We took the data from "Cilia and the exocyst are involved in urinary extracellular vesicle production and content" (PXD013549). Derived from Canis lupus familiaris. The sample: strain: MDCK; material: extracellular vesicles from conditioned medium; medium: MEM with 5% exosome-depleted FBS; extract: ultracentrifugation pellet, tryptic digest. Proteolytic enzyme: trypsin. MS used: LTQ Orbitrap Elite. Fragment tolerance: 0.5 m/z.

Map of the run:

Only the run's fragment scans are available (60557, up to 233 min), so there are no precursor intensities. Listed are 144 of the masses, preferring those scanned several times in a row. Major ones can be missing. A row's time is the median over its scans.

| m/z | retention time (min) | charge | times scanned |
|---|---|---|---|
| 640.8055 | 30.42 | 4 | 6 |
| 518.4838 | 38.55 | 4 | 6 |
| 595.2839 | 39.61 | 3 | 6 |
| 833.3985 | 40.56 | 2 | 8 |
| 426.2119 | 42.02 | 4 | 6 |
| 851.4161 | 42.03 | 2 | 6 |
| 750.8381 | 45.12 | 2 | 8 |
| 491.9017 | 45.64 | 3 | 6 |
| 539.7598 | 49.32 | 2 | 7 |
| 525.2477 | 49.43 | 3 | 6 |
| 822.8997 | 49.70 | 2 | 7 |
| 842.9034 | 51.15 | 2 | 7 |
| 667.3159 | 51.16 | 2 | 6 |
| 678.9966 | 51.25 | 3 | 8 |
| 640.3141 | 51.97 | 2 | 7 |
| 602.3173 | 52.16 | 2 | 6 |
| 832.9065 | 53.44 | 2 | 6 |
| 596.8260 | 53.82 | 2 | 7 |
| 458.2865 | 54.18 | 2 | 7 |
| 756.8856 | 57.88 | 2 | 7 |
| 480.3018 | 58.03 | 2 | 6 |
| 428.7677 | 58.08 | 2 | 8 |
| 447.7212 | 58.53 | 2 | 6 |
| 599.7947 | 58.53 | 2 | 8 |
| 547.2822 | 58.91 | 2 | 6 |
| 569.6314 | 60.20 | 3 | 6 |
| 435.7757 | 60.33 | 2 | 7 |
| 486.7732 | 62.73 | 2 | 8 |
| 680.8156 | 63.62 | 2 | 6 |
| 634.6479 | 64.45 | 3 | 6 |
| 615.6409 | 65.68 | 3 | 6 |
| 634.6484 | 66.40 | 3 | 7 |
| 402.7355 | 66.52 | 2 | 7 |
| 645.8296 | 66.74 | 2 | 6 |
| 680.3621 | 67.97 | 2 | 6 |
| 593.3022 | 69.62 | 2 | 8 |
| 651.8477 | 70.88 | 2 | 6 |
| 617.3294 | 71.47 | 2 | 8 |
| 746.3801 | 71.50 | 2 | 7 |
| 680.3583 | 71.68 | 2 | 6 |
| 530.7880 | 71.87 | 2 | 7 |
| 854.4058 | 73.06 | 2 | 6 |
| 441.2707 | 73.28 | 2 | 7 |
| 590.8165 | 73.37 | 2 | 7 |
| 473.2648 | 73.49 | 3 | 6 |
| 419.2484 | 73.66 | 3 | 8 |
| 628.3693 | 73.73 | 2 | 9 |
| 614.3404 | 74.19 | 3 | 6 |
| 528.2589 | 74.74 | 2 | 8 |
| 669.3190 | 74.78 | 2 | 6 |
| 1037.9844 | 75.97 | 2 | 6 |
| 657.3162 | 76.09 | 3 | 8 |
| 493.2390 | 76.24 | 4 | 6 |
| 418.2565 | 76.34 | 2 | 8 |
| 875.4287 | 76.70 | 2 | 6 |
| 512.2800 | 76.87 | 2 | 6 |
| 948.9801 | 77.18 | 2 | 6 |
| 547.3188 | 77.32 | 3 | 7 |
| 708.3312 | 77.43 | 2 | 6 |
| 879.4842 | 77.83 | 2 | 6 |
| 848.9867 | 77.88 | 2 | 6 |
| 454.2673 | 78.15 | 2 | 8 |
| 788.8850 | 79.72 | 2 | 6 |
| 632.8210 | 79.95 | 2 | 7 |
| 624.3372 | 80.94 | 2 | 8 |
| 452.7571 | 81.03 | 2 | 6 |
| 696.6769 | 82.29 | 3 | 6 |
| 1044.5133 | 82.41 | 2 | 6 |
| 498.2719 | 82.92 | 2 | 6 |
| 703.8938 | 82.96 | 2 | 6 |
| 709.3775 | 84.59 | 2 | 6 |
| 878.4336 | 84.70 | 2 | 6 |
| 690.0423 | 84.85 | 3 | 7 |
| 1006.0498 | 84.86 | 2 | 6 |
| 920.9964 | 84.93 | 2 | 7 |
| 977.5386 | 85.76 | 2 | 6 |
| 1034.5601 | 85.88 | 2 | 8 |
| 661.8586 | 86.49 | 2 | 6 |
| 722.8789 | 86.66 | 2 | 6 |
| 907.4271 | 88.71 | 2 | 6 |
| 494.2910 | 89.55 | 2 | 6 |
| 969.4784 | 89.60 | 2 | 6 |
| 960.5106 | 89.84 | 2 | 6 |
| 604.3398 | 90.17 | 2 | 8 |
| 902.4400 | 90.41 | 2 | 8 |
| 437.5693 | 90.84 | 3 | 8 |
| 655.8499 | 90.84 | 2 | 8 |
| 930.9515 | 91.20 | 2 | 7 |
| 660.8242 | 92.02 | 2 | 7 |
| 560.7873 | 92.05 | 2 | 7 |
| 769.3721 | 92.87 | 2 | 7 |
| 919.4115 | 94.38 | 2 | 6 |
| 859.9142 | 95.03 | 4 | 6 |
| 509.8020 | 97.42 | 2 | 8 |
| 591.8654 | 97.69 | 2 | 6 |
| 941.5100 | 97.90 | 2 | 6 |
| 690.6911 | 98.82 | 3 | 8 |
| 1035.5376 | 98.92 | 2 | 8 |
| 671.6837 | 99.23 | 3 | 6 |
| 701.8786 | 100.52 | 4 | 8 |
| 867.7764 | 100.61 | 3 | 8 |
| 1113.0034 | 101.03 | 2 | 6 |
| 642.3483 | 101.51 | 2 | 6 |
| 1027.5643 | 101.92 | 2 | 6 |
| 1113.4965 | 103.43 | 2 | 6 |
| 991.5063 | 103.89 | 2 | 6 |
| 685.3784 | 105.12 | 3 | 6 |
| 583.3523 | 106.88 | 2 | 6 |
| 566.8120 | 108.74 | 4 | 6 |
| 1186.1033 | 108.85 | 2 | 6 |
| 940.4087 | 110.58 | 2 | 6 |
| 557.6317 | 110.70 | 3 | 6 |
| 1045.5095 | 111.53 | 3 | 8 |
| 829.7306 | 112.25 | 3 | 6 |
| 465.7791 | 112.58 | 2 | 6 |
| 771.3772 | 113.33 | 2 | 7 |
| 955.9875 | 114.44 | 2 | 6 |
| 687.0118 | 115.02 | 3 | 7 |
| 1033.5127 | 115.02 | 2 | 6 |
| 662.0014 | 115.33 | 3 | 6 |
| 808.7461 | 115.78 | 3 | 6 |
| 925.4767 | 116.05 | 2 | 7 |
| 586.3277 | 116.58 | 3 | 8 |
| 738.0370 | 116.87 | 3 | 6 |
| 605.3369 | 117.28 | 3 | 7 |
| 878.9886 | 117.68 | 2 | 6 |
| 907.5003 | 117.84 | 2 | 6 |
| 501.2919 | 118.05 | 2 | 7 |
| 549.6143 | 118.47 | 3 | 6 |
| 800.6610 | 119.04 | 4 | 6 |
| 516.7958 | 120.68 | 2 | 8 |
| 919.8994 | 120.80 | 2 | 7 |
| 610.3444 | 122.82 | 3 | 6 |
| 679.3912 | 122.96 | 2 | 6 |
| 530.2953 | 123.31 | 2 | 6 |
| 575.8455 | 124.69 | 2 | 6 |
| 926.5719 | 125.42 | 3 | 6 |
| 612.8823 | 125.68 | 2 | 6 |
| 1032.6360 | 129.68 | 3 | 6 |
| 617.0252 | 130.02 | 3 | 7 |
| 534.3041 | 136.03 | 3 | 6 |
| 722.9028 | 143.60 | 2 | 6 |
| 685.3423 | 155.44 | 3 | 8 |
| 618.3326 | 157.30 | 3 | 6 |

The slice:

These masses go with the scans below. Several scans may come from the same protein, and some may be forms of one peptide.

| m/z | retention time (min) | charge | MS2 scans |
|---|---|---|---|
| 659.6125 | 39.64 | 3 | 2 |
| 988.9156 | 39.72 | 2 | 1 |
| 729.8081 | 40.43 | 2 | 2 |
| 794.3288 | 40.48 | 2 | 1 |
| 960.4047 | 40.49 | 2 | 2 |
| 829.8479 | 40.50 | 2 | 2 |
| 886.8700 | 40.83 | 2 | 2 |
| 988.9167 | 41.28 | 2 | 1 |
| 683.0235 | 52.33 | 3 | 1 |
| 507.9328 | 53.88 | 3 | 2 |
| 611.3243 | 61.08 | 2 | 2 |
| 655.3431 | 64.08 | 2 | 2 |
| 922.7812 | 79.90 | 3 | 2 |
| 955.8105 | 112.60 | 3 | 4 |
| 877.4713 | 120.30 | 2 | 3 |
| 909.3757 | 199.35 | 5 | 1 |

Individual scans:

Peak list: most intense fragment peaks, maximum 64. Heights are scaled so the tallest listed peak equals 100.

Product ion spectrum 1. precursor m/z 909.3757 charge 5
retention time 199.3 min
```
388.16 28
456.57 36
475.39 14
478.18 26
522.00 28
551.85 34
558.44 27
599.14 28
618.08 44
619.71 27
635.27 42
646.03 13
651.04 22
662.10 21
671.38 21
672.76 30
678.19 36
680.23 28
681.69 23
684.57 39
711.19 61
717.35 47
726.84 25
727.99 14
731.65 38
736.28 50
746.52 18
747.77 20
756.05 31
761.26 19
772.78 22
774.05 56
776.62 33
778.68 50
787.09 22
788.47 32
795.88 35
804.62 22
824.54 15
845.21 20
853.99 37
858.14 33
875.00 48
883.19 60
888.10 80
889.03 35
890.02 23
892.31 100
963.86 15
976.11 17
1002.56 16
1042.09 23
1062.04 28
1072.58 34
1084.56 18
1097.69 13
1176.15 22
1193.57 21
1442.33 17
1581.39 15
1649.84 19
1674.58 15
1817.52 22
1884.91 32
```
Peak annotations: nothing assigned
Proposed sequence: no confident match

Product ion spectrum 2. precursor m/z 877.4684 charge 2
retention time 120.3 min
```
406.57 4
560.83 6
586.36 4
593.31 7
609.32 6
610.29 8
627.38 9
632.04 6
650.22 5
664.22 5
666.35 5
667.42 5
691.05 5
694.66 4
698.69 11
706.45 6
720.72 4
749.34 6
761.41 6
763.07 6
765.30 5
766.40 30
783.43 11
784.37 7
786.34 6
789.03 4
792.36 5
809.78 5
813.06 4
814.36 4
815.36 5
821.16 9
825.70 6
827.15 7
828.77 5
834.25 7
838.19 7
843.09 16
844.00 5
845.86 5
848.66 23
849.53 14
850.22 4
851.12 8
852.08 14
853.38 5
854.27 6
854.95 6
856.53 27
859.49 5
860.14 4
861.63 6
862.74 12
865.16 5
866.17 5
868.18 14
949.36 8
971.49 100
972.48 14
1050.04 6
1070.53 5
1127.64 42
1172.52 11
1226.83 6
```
Peak annotations:
761.41: y6
971.49: y8 +PL
1070.53: y9 +V
1127.64: y10 +G
1226.83: y11 +V
627.38: b6
783.43: b8 +GV
856.53: y7-H2O
609.32: b6-H2O
610.29: b6-NH3
666.35: b7-H2O
766.40: b8-NH3
784.37: b8+i
972.48: y8+i
Proposed sequence: EVANNVGVPLQDLMVR
Confidence: very likely
Next best: none

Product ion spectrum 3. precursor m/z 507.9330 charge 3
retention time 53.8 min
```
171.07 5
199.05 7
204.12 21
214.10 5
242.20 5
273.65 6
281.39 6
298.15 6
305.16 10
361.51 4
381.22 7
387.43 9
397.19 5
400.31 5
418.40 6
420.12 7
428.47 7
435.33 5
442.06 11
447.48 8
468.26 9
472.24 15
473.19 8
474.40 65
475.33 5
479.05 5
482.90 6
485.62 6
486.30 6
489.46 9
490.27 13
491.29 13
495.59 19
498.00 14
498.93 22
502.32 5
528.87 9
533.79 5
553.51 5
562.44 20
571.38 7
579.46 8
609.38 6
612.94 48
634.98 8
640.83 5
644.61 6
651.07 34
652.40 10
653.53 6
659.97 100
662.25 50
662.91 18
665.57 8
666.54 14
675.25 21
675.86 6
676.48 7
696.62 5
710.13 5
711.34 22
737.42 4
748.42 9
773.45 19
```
Peak annotations:
204.12: y2 +GK
447.48: y4 +KD
675.25: y6 +EV
498.00: y9^2 +GYV
562.44: y10^2 +E
612.94: y11^2 +T
662.25: y12^2 +V
442.06: y12^3
711.34: y13^2 +P
474.40: y13^3
199.05: b2 +TP
298.15: b3 +V
748.42: b7
659.97: b12^2
381.22: b4-H2O
651.07: b12-H2O^2
171.07: a2
Proposed sequence: TPVTEGYVEVKDGK
Confidence: near certain
Next best: none

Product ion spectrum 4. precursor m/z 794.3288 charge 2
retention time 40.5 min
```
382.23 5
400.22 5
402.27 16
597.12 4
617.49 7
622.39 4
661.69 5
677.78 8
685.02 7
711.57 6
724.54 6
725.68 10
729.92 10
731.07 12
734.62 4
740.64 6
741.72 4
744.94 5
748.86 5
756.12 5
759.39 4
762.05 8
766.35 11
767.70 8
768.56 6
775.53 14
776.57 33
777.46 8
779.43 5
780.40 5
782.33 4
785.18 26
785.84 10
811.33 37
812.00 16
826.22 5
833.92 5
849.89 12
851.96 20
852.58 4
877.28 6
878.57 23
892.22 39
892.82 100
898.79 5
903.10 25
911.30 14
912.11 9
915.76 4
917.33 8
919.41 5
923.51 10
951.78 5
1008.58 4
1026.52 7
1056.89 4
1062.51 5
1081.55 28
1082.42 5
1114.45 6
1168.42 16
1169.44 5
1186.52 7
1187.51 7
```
Peak annotations:
775.53: y7
1026.52: y9 +NH
622.39: y11^2 +GC[Carbamidomethyl]
729.92: y13^2 +SQ
1008.58: y9-H2O
1168.42: b10-H2O
402.27: y4 or b4
Proposed sequence: ESQGC[Carbamidomethyl]NHEEDAGVR
Confidence: very likely
Next best: none

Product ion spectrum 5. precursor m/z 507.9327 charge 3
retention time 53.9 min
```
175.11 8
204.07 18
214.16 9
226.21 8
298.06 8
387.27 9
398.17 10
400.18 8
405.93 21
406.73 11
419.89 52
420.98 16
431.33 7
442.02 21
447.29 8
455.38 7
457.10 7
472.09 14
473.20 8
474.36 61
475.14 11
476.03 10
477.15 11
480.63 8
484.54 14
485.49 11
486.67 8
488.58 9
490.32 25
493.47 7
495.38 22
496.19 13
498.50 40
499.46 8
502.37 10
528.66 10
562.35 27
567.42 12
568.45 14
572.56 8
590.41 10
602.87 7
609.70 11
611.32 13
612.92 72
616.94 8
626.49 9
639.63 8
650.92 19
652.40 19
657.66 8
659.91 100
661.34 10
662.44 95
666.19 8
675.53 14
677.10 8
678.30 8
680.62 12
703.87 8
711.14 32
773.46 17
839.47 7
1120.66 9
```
The same precursor as scan 3 and at about the same time. Shared peaks include scan 3's y4, y6, y10^2, y11^2, y12^2, y12^3, y13^2 and y13^3.
Peak annotations:
204.07: y2 +GK
447.29: y4 +KD
675.53: y6 +EV
562.35: y10^2
612.92: y11^2 +T
662.44: y12^2 +V
442.02: y12^3
711.14: y13^2 +P
474.36: y13^3
298.06: b3 +TPV
659.91: b12^2
650.92: b12-H2O^2
Proposed sequence: TPVTEGYVEVKDGK
Confidence: near certain
Next best: none

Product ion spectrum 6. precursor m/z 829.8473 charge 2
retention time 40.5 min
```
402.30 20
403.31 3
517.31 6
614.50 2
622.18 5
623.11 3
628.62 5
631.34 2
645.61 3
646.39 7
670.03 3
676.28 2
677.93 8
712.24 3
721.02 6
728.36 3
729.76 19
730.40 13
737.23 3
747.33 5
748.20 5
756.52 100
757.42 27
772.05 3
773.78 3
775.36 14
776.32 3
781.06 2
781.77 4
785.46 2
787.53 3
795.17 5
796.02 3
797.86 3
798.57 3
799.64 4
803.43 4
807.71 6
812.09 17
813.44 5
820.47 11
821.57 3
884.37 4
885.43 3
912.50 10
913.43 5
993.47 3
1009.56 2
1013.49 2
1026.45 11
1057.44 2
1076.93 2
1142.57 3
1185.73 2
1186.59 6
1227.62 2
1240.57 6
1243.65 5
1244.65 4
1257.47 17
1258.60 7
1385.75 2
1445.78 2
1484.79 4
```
Against scan 4, the neutral mass is about 71.04 Da heavier. Shared peaks include scan 4's y7, y9 and y13^2.
Peak annotations:
402.30: y4
517.31: y5 +D
646.39: y6 +E
775.36: y7 +E
912.50: y8 +H
1026.45: y9 +N
1186.59: y10 +C[Carbamidomethyl]
1243.65: y11 +G
729.76: y13^2 +SQ
747.33: b7
884.37: b8 +H
1013.49: b9 +E
1142.57: b10 +E
1257.47: b11 +D
1009.56: y9-NH3
403.31: y4+i
776.32: y7+i
913.43: y8+i
1244.65: y11+i
1258.60: b11+i
Proposed sequence: AESQGC[Carbamidomethyl]NHEEDAGVR
Confidence: near certain
Next best: none

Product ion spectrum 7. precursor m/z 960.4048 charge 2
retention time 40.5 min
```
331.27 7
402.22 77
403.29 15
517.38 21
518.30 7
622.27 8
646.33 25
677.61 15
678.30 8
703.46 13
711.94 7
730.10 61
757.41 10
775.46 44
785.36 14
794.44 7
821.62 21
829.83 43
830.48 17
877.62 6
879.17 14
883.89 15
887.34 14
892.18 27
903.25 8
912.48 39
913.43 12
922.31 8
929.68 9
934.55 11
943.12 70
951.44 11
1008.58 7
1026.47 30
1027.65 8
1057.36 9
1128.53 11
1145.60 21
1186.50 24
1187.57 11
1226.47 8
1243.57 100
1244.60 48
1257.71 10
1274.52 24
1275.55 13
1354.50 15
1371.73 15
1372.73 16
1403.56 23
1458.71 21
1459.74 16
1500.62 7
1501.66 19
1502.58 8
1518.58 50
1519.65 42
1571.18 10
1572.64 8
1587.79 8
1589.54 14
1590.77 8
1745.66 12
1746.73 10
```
Against scan 6, the neutral mass is about 261.12 Da heavier. Shared peaks include that scan's y5, y6, y7, y8, y9, y10, y11 and y13^2. Moved by the same mass: scan 6's b8 to 1145.60 (b10 here), b9 to 1274.52 (b11 here), b10 to 1403.56 (b12 here), b11 to 1518.58 (b13 here).
Peak annotations:
331.27: y3 +GVR
402.22: y4 +A
517.38: y5 +D
646.33: y6 +E
775.46: y7 +E
912.48: y8 +H
1026.47: y9 +N
1186.50: y10 +C[Carbamidomethyl]
1243.57: y11 +G
622.27: y11^2
1371.73: y12 +Q
1458.71: y13 +S
730.10: y13^2
1587.79: y14 +E
794.44: y14^2
829.83: y15^2 +A
1145.60: b10
1274.52: b11 +E
1403.56: b12 +E
1518.58: b13 +D
1589.54: b14 +A
1745.66: b16 +GV
757.41: y7-H2O
1226.47: y11-NH3
1354.50: y12-NH3
785.36: y14-H2O^2
1128.53: b10-NH3
1500.62: b13-H2O
1501.66: b13-NH3
1572.64: b14-NH3
951.44: parent-H2O^2
403.29: y4+i
518.30: y5+i
913.43: y8+i
1027.65: y9+i
1187.57: y10+i
1244.60: y11+i
1275.55: b11+i
1372.73: y12+i
1459.74: y13+i
1502.58: b13-NH3+i
1519.65: b13+i
1746.73: b16+i
Proposed sequence: FNAESQGC[Carbamidomethyl]NHEEDAGVR
Confidence: near certain
Next best: none

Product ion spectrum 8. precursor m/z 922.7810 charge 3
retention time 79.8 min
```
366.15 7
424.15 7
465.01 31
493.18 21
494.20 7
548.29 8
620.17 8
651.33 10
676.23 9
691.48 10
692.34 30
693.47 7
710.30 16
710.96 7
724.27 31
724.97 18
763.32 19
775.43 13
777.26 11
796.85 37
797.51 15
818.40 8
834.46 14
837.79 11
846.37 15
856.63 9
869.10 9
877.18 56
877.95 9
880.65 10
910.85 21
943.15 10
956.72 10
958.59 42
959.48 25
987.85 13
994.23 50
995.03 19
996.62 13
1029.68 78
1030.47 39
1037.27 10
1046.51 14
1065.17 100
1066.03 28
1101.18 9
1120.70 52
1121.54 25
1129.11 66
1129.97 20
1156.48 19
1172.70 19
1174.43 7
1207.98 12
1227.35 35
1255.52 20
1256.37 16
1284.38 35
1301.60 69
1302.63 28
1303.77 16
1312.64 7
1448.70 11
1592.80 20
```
Peak annotations:
548.29: y5
676.23: y6 +Q
775.43: y7 +V
846.37: y8 +A
424.15: y8^2
1046.51: y10 +SL
1301.60: y13 +PAS
651.33: y13^2
1592.80: y16 +PGH
796.85: y16^2
877.18: y17^2 +C[Carbamidomethyl]
958.59: y18^2 +Y
994.23: y19^2 +A
1029.68: y20^2 +A
1065.17: y21^2 +A
1129.11: y22^2 +Q
1227.35: y24^2 +PV
818.40: y24^3
1255.52: y25^2 +G
1284.38: y26^2 +G
856.63: y26^3
1174.43: b12
996.62: b21^2
710.96: y14-H2O^2
493.18: b6-NH3
620.17: b7-H2O
691.48: b8-H2O
692.34: b8-NH3
763.32: b9-NH3
834.46: b10-NH3
1156.48: b12-H2O
724.27: b15-H2O^2
1037.27: b22-H2O^2
1101.18: b23-H2O^2
494.20: b6-NH3+i
693.47: b8-NH3+i
1302.63: y13+i
Proposed sequence: QAGGPVQAAAYC[Carbamidomethyl]PGHPASSLAVQAAAC[Carbamidomethyl]R
Confidence: near certain
Next best: none

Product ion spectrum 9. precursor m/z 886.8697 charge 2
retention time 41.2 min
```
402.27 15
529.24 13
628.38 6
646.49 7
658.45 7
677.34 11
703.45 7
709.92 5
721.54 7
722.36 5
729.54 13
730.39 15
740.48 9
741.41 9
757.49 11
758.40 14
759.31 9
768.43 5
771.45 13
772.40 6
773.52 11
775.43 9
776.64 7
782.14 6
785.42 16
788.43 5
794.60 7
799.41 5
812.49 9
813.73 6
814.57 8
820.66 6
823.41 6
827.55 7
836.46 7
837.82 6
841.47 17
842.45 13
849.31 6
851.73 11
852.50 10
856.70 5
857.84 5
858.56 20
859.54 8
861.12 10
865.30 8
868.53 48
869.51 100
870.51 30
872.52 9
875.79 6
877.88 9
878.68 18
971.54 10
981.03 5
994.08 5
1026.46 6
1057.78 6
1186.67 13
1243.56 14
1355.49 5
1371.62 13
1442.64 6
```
Against scan 6, this peptide measures about 114.04 Da heavier. Shared peaks include that scan's y6, y7, y9, y10 and y11.
Peak annotations:
646.49: y6
775.43: y7 +E
1026.46: y9 +NH
1186.67: y10 +C[Carbamidomethyl]
1243.56: y11 +G
1371.62: y12 +Q
794.60: y14^2 +ES
1442.64: b13
628.38: y6-H2O
757.49: y7-H2O
758.40: y7-NH3
785.42: y14-H2O^2
402.27: y4 or b4
677.34: y12-H2O^2 or b12-H2O^2
877.88: parent-H2O^2
Proposed sequence: NAESQGC[Carbamidomethyl]NHEEDAGVR
Confidence: near certain
Next best: none

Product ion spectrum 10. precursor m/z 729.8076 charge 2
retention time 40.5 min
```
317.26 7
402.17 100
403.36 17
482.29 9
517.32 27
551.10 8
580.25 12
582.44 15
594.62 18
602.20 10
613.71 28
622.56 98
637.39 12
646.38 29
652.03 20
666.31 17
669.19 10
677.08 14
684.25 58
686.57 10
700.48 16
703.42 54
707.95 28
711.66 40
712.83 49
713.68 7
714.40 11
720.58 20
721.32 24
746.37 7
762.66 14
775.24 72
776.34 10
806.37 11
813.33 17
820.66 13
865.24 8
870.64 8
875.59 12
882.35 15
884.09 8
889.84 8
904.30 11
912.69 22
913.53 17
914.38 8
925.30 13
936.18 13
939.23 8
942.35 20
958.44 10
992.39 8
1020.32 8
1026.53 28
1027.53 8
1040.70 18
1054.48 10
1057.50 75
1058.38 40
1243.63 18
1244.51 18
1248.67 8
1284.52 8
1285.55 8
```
Against scan 4, this peptide measures about 129.04 Da lighter. Recurring here: that scan's y7, y9 and y11^2.
Peak annotations:
402.17: y4
517.32: y5 +D
646.38: y6 +E
775.24: y7 +E
912.69: y8 +H
1026.53: y9 +N
1243.63: y11 +GC[Carbamidomethyl]
622.56: y11^2
686.57: y12^2 +Q
684.25: b6
813.33: b7 +E
942.35: b8 +E
1057.50: b9 +D
1284.52: b12 +AGV
666.31: b6-H2O
925.30: b8-NH3
403.36: y4+i
776.34: y7+i
1027.53: y9+i
1058.38: b9+i
Proposed sequence: SQGC[Carbamidomethyl]NHEEDAGVR
Confidence: near certain
Next best: none

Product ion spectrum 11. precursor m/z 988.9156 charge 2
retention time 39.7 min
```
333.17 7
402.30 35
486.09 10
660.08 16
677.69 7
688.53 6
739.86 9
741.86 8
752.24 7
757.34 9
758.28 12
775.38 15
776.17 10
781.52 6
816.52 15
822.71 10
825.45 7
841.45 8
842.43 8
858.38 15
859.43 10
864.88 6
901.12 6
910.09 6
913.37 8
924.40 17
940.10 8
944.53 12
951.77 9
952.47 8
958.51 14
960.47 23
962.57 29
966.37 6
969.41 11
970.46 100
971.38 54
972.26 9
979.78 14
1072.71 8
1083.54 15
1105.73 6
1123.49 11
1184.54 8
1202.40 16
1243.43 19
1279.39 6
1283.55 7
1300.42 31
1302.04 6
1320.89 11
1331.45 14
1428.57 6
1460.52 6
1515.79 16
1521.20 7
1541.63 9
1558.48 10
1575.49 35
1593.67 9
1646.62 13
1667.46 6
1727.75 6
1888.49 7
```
Compared with scan 7, this peptide measures about 57.02 Da heavier. The peaks in common include scan 7's y4 and y7. Shifted by that mass: that scan's b10 to 1202.40, b11 to 1331.45, b12 to 1460.52, b13 to 1575.49, b14 to 1646.62.
Peak annotations:
402.30: y4
775.38: y7 +EED
969.41: y8 +H[Carbamidomethyl]
1083.54: y9 +N
1243.43: y10 +C[Carbamidomethyl]
1300.42: y11 +G
1428.57: y12 +Q
1515.79: y13 +S
822.71: y14^2 +E
858.38: y15^2 +A
333.17: b3 +FNA
1202.40: b10
1331.45: b11 +E
1460.52: b12 +E
1575.49: b13 +D
1646.62: b14 +A
757.34: y7-H2O
952.47: y8-NH3
1283.55: y11-NH3
660.08: b6-NH3
1184.54: b10-H2O
1558.48: b13-NH3
758.28: y7-NH3 or y13^2
979.78: parent-H2O^2
Proposed sequence: FNAESQGC[Carbamidomethyl]NH[Carbamidomethyl]EEDAGVR
Confidence: very likely
Next best: none

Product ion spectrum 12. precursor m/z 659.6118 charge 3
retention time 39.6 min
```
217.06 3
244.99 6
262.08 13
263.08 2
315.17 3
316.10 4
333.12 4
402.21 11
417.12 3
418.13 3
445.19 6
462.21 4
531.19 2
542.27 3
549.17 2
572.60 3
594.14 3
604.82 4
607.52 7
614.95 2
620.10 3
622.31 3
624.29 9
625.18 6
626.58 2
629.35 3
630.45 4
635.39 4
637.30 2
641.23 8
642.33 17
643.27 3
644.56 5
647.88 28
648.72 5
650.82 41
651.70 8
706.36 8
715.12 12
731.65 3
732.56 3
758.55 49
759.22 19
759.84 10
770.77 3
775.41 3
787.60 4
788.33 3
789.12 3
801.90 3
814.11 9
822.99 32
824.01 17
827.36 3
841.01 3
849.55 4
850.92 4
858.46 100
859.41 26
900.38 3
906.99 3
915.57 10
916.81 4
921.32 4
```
Same neutral mass as scan 11, at another charge and at about the same time. Shared peaks include scan 11's b3, y4, y7, y14^2 and y15^2.
Peak annotations:
402.21: y4
775.41: y7 +EED
542.27: y9^2 +NH[Carbamidomethyl]
622.31: y10^2 +C[Carbamidomethyl]
650.82: y11^2 +G
715.12: y12^2 +Q
758.55: y13^2 +S
822.99: y14^2 +E
858.46: y15^2 +A
915.57: y16^2 +N
262.08: b2 +FN
333.12: b3 +A
462.21: b4 +E
814.11: y14-H2O^2
531.19: b5-H2O
Proposed sequence: FNAESQGC[Carbamidomethyl]NH[Carbamidomethyl]EEDAGVR
Confidence: toss-up
Next best: FNAESQGC[Carbamidomethyl]NHE[Carbamidomethyl]EDAGVR, long shot
Positional isomers that this scan does not fully resolve.

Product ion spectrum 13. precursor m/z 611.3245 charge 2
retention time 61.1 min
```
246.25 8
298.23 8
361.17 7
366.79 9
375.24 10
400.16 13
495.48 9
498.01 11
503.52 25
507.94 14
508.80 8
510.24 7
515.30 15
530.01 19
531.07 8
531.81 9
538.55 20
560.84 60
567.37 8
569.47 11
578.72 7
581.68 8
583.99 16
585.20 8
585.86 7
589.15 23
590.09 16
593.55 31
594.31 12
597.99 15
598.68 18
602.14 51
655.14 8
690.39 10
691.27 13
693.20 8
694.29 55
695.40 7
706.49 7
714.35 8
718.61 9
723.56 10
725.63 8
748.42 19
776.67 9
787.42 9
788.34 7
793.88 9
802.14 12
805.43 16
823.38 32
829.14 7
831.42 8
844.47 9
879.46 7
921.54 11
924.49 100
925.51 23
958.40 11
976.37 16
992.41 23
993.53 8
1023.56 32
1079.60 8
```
Relative to scan 5, the neutral mass is about 300.14 Da lighter. Shared peaks include that scan's b3. Moved by the same mass, divided by the ion's charge: scan 5's y6 to 375.24 (y3 here), y13^2 to 560.84 (y10^2 here).
Peak annotations:
246.25: y2 +VK
375.24: y3 +E
694.29: y6 +GYV
823.38: y7 +E
924.49: y8 +T
1023.56: y9 +V
560.84: y10^2 +P
298.23: b3 +TPV
748.42: b7
976.37: b9 +VE
805.43: y7-H2O
510.24: b5-H2O
567.37: b6-H2O
958.40: b9-H2O
602.14: parent-H2O^2
695.40: y6+i
925.51: y8+i
Proposed sequence: TPVTEGYVEVK
Confidence: near certain
Next best: none

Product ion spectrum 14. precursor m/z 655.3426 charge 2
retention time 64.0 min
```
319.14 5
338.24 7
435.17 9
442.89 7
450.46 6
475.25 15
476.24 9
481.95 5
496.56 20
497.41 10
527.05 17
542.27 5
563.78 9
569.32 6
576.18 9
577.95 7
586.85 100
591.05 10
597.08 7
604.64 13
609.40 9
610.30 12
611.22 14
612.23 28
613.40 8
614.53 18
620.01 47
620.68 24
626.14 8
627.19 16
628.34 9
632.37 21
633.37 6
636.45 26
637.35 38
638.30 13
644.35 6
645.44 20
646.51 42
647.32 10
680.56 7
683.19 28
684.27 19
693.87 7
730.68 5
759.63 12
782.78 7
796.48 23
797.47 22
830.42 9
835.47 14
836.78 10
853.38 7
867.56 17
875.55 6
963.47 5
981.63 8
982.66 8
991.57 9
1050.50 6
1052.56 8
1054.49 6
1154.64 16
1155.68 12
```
Peak annotations:
319.14: y2 +YH
475.25: y3 +R
612.23: y4 +H
683.19: y5 +A
796.48: y6 +L
867.56: y7 +A
981.63: y8 +N
1052.56: y9 +A
527.05: y9^2
627.19: b7
835.47: b9 +AH
991.57: b10 +R
1154.64: b11 +Y
609.40: b7-H2O
610.30: b7-NH3
680.56: b8-H2O
646.51: parent-H2O^2
613.40: y4+i
1155.68: b11+i
Proposed sequence: TGVANALAHRYH
Confidence: near certain
Next best: none

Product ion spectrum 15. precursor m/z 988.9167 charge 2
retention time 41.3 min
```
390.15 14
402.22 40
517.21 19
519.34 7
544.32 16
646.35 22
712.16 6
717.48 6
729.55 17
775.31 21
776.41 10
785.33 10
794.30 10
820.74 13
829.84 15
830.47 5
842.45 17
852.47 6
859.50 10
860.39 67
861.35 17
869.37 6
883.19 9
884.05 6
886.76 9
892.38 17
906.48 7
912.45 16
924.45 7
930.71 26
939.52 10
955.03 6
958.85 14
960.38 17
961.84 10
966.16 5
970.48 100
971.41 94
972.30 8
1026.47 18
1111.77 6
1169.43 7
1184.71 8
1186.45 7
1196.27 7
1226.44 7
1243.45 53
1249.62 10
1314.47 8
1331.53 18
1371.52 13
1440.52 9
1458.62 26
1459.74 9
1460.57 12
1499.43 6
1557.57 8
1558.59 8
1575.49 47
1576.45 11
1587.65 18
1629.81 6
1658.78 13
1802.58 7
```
Same precursor as scan 11, but 2 min later. A modification may sit on another residue here, which would move the fragments between the two sites. Recurring here: that scan's b11, b12, b13, y4 and y7.
Peak annotations:
402.22: y4
517.21: y5 +D
646.35: y6 +E
775.31: y7 +E
912.45: y8 +H
1026.47: y9 +N
1186.45: y10 +C[Carbamidomethyl]
1243.45: y11 +G
1371.52: y12 +Q
1458.62: y13 +S
1587.65: y14 +E
794.30: y14^2
1658.78: y15 +A
829.84: y15^2
390.15: b3 +[Carbamidomethyl]-FNA
519.34: b4 +E
1331.53: b11
1460.57: b12 +E
1575.49: b13 +D
852.47: b15^2 +AG
1802.58: b16 +V
1169.43: y10-NH3
1226.44: y11-NH3
1440.52: y13-H2O
785.33: y14-H2O^2
717.48: b6-NH3
1314.47: b11-NH3
1557.57: b13-H2O
1558.59: b13-NH3
776.41: y7+i
1459.74: y13+i
1576.45: b13+i
Proposed sequence: [Carbamidomethyl]-FNAESQGC[Carbamidomethyl]NHEEDAGVR
Confidence: very likely
Next best: none

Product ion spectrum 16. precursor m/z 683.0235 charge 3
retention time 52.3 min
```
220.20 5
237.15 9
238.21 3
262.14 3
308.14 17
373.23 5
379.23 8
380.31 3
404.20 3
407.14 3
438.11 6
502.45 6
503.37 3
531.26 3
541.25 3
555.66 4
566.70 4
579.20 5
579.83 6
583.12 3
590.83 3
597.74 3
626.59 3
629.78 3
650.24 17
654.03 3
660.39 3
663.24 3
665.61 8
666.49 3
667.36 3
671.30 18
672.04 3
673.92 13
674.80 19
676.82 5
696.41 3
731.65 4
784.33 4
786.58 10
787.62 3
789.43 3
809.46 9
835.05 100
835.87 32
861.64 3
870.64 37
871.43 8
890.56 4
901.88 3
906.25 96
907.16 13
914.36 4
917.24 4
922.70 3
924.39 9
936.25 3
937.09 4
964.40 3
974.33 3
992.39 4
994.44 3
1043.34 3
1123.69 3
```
Peak annotations:
786.58: y14^2
835.05: y15^2 +P
870.64: y16^2 +A
906.25: y17^2 +A
237.15: b2 +VH
308.14: b3 +A
379.23: b4 +A
660.39: b7 +PPS
789.43: b8 +E
890.56: b9 +T
937.09: b18^2
650.24: y18^3 or b13-H2O^2
380.31: b4+i
Proposed sequence: VHAAPPSETPAEESKEIVR
Confidence: near certain
Next best: none

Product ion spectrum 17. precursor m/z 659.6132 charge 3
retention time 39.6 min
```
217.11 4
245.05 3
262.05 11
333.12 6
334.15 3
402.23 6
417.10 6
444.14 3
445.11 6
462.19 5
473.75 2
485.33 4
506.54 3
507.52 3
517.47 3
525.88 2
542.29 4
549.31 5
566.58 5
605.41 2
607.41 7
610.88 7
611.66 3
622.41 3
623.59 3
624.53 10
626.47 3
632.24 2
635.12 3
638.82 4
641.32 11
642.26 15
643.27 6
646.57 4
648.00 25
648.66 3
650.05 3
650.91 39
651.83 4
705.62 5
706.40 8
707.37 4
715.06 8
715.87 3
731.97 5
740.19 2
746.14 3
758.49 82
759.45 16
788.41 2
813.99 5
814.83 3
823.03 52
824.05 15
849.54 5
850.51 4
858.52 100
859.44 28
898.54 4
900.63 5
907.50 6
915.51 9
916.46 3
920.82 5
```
Peak annotations:
402.23: y4
485.33: y8^2
542.29: y9^2 +N
622.41: y10^2 +C[Carbamidomethyl]
650.91: y11^2 +G
758.49: y13^2 +SQ
823.03: y14^2 +E
858.52: y15^2 +A
915.51: y16^2 +N
262.05: b2 +FN
333.12: b3 +A
462.19: b4 +E
642.26: y11-NH3^2 or y11-H2O^2
Proposed sequence: FNAESQGC[Carbamidomethyl]NH[Carbamidomethyl]EEDAGVR
Confidence: toss-up
Next best: FNAESQGC[Carbamidomethyl]NHE[Carbamidomethyl]EDAGVR, long shot; FNAESQGC[Carbamidomethyl]NHEE[Carbamidomethyl]DAGVR, long shot
Positional isomers that this scan does not fully resolve.

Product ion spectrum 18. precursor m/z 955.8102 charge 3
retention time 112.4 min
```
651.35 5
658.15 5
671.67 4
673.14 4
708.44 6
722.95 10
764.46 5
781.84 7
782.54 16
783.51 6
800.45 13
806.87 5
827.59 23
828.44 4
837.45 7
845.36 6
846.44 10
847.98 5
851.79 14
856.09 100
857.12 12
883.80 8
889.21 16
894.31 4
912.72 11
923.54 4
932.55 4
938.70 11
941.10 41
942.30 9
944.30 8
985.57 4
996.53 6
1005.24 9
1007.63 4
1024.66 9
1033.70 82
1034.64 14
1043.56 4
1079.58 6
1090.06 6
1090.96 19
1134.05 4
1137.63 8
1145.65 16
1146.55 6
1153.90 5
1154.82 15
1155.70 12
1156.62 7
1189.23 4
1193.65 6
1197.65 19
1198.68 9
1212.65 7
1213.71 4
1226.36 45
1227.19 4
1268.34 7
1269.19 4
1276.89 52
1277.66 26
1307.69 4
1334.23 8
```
Peak annotations:
708.44: y6
837.45: y7 +E
1193.65: y10 +NEI
827.59: y14^2
856.09: y15^2 +G
912.72: y16^2 +I
941.10: y17^2 +G
1005.24: y18^2 +Q
1033.70: y19^2 +G
1090.06: y20^2 +L
1197.65: y22^2 +SQ
1226.36: y23^2 +G
1276.89: y24^2 +T
851.79: y24^3
889.21: y25^3 +I
800.45: b8
985.57: b10 +GQ
1212.65: b13 +GIG
782.54: b8-H2O
1137.63: b12-H2O
1024.66: y19-H2O^2 or b11-H2O
1213.71: b13+i
Proposed sequence: EAITGSQLGQGIGPIHLNEIEC[Carbamidomethyl]TGNEK
Confidence: near certain
Next best: none

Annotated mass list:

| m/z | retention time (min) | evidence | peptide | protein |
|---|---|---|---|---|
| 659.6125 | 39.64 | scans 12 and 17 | FNAESQGC[Carbamidomethyl]NH[Carbamidomethyl]EEDAGVR (uncertain) | Lysyl oxidase homolog (A0A8C0TG60), if the peptide is right |
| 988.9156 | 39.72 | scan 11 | FNAESQGC[Carbamidomethyl]NH[Carbamidomethyl]EEDAGVR | Lysyl oxidase homolog (A0A8C0TG60) |
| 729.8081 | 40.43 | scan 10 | SQGC[Carbamidomethyl]NHEEDAGVR | Lysyl oxidase homolog (A0A8C0TG60) |
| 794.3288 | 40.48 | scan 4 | ESQGC[Carbamidomethyl]NHEEDAGVR | Lysyl oxidase homolog (A0A8C0TG60) |
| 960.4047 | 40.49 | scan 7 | FNAESQGC[Carbamidomethyl]NHEEDAGVR | Lysyl oxidase homolog (A0A8C0TG60) |
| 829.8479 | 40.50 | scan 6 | AESQGC[Carbamidomethyl]NHEEDAGVR | Lysyl oxidase homolog (A0A8C0TG60) |
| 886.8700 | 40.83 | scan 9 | NAESQGC[Carbamidomethyl]NHEEDAGVR | Lysyl oxidase homolog (A0A8C0TG60) |
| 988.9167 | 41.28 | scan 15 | [Carbamidomethyl]-FNAESQGC[Carbamidomethyl]NHEEDAGVR | Lysyl oxidase homolog (A0A8C0TG60) |
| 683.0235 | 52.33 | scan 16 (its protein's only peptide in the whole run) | VHAAPPSETPAEESKEIVR | PHPT1 (rests on one peptide) |
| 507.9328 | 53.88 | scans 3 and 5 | TPVTEGYVEVKDGK | Lysyl oxidase homolog (A0A8C0TG60) |
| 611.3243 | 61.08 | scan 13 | TPVTEGYVEVK | Lysyl oxidase homolog (A0A8C0TG60) |
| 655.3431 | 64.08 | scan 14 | TGVANALAHRYH | Hemoglobin fetal subunit beta (P02081) of Bos taurus (or a close relative), a contaminant |
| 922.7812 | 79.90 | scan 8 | QAGGPVQAAAYC[Carbamidomethyl]PGHPASSLAVQAAAC[Carbamidomethyl]R | C2orf72-like C-terminal domain-containing protein (A0A8C0TR68) |
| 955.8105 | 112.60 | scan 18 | EAITGSQLGQGIGPIHLNEIEC[Carbamidomethyl]TGNEK | Lysyl oxidase homolog (A0A8C0TG60) |
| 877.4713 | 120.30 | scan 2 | EVANNVGVPLQDLMVR | Aspartyl aminopeptidase (A0A8C0MZN3) |
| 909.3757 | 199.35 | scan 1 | unknown | - |

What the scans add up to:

- Scans 3, 4, 5, 6, 7, 9, 10, 11, 13, 15 and 18: 8 peptides of Lysyl oxidase homolog (A0A8C0TG60). These scans cover residues 230-243, 405-431 and 438-454 of its 817 residues. Scans 12 and 17 may belong here too.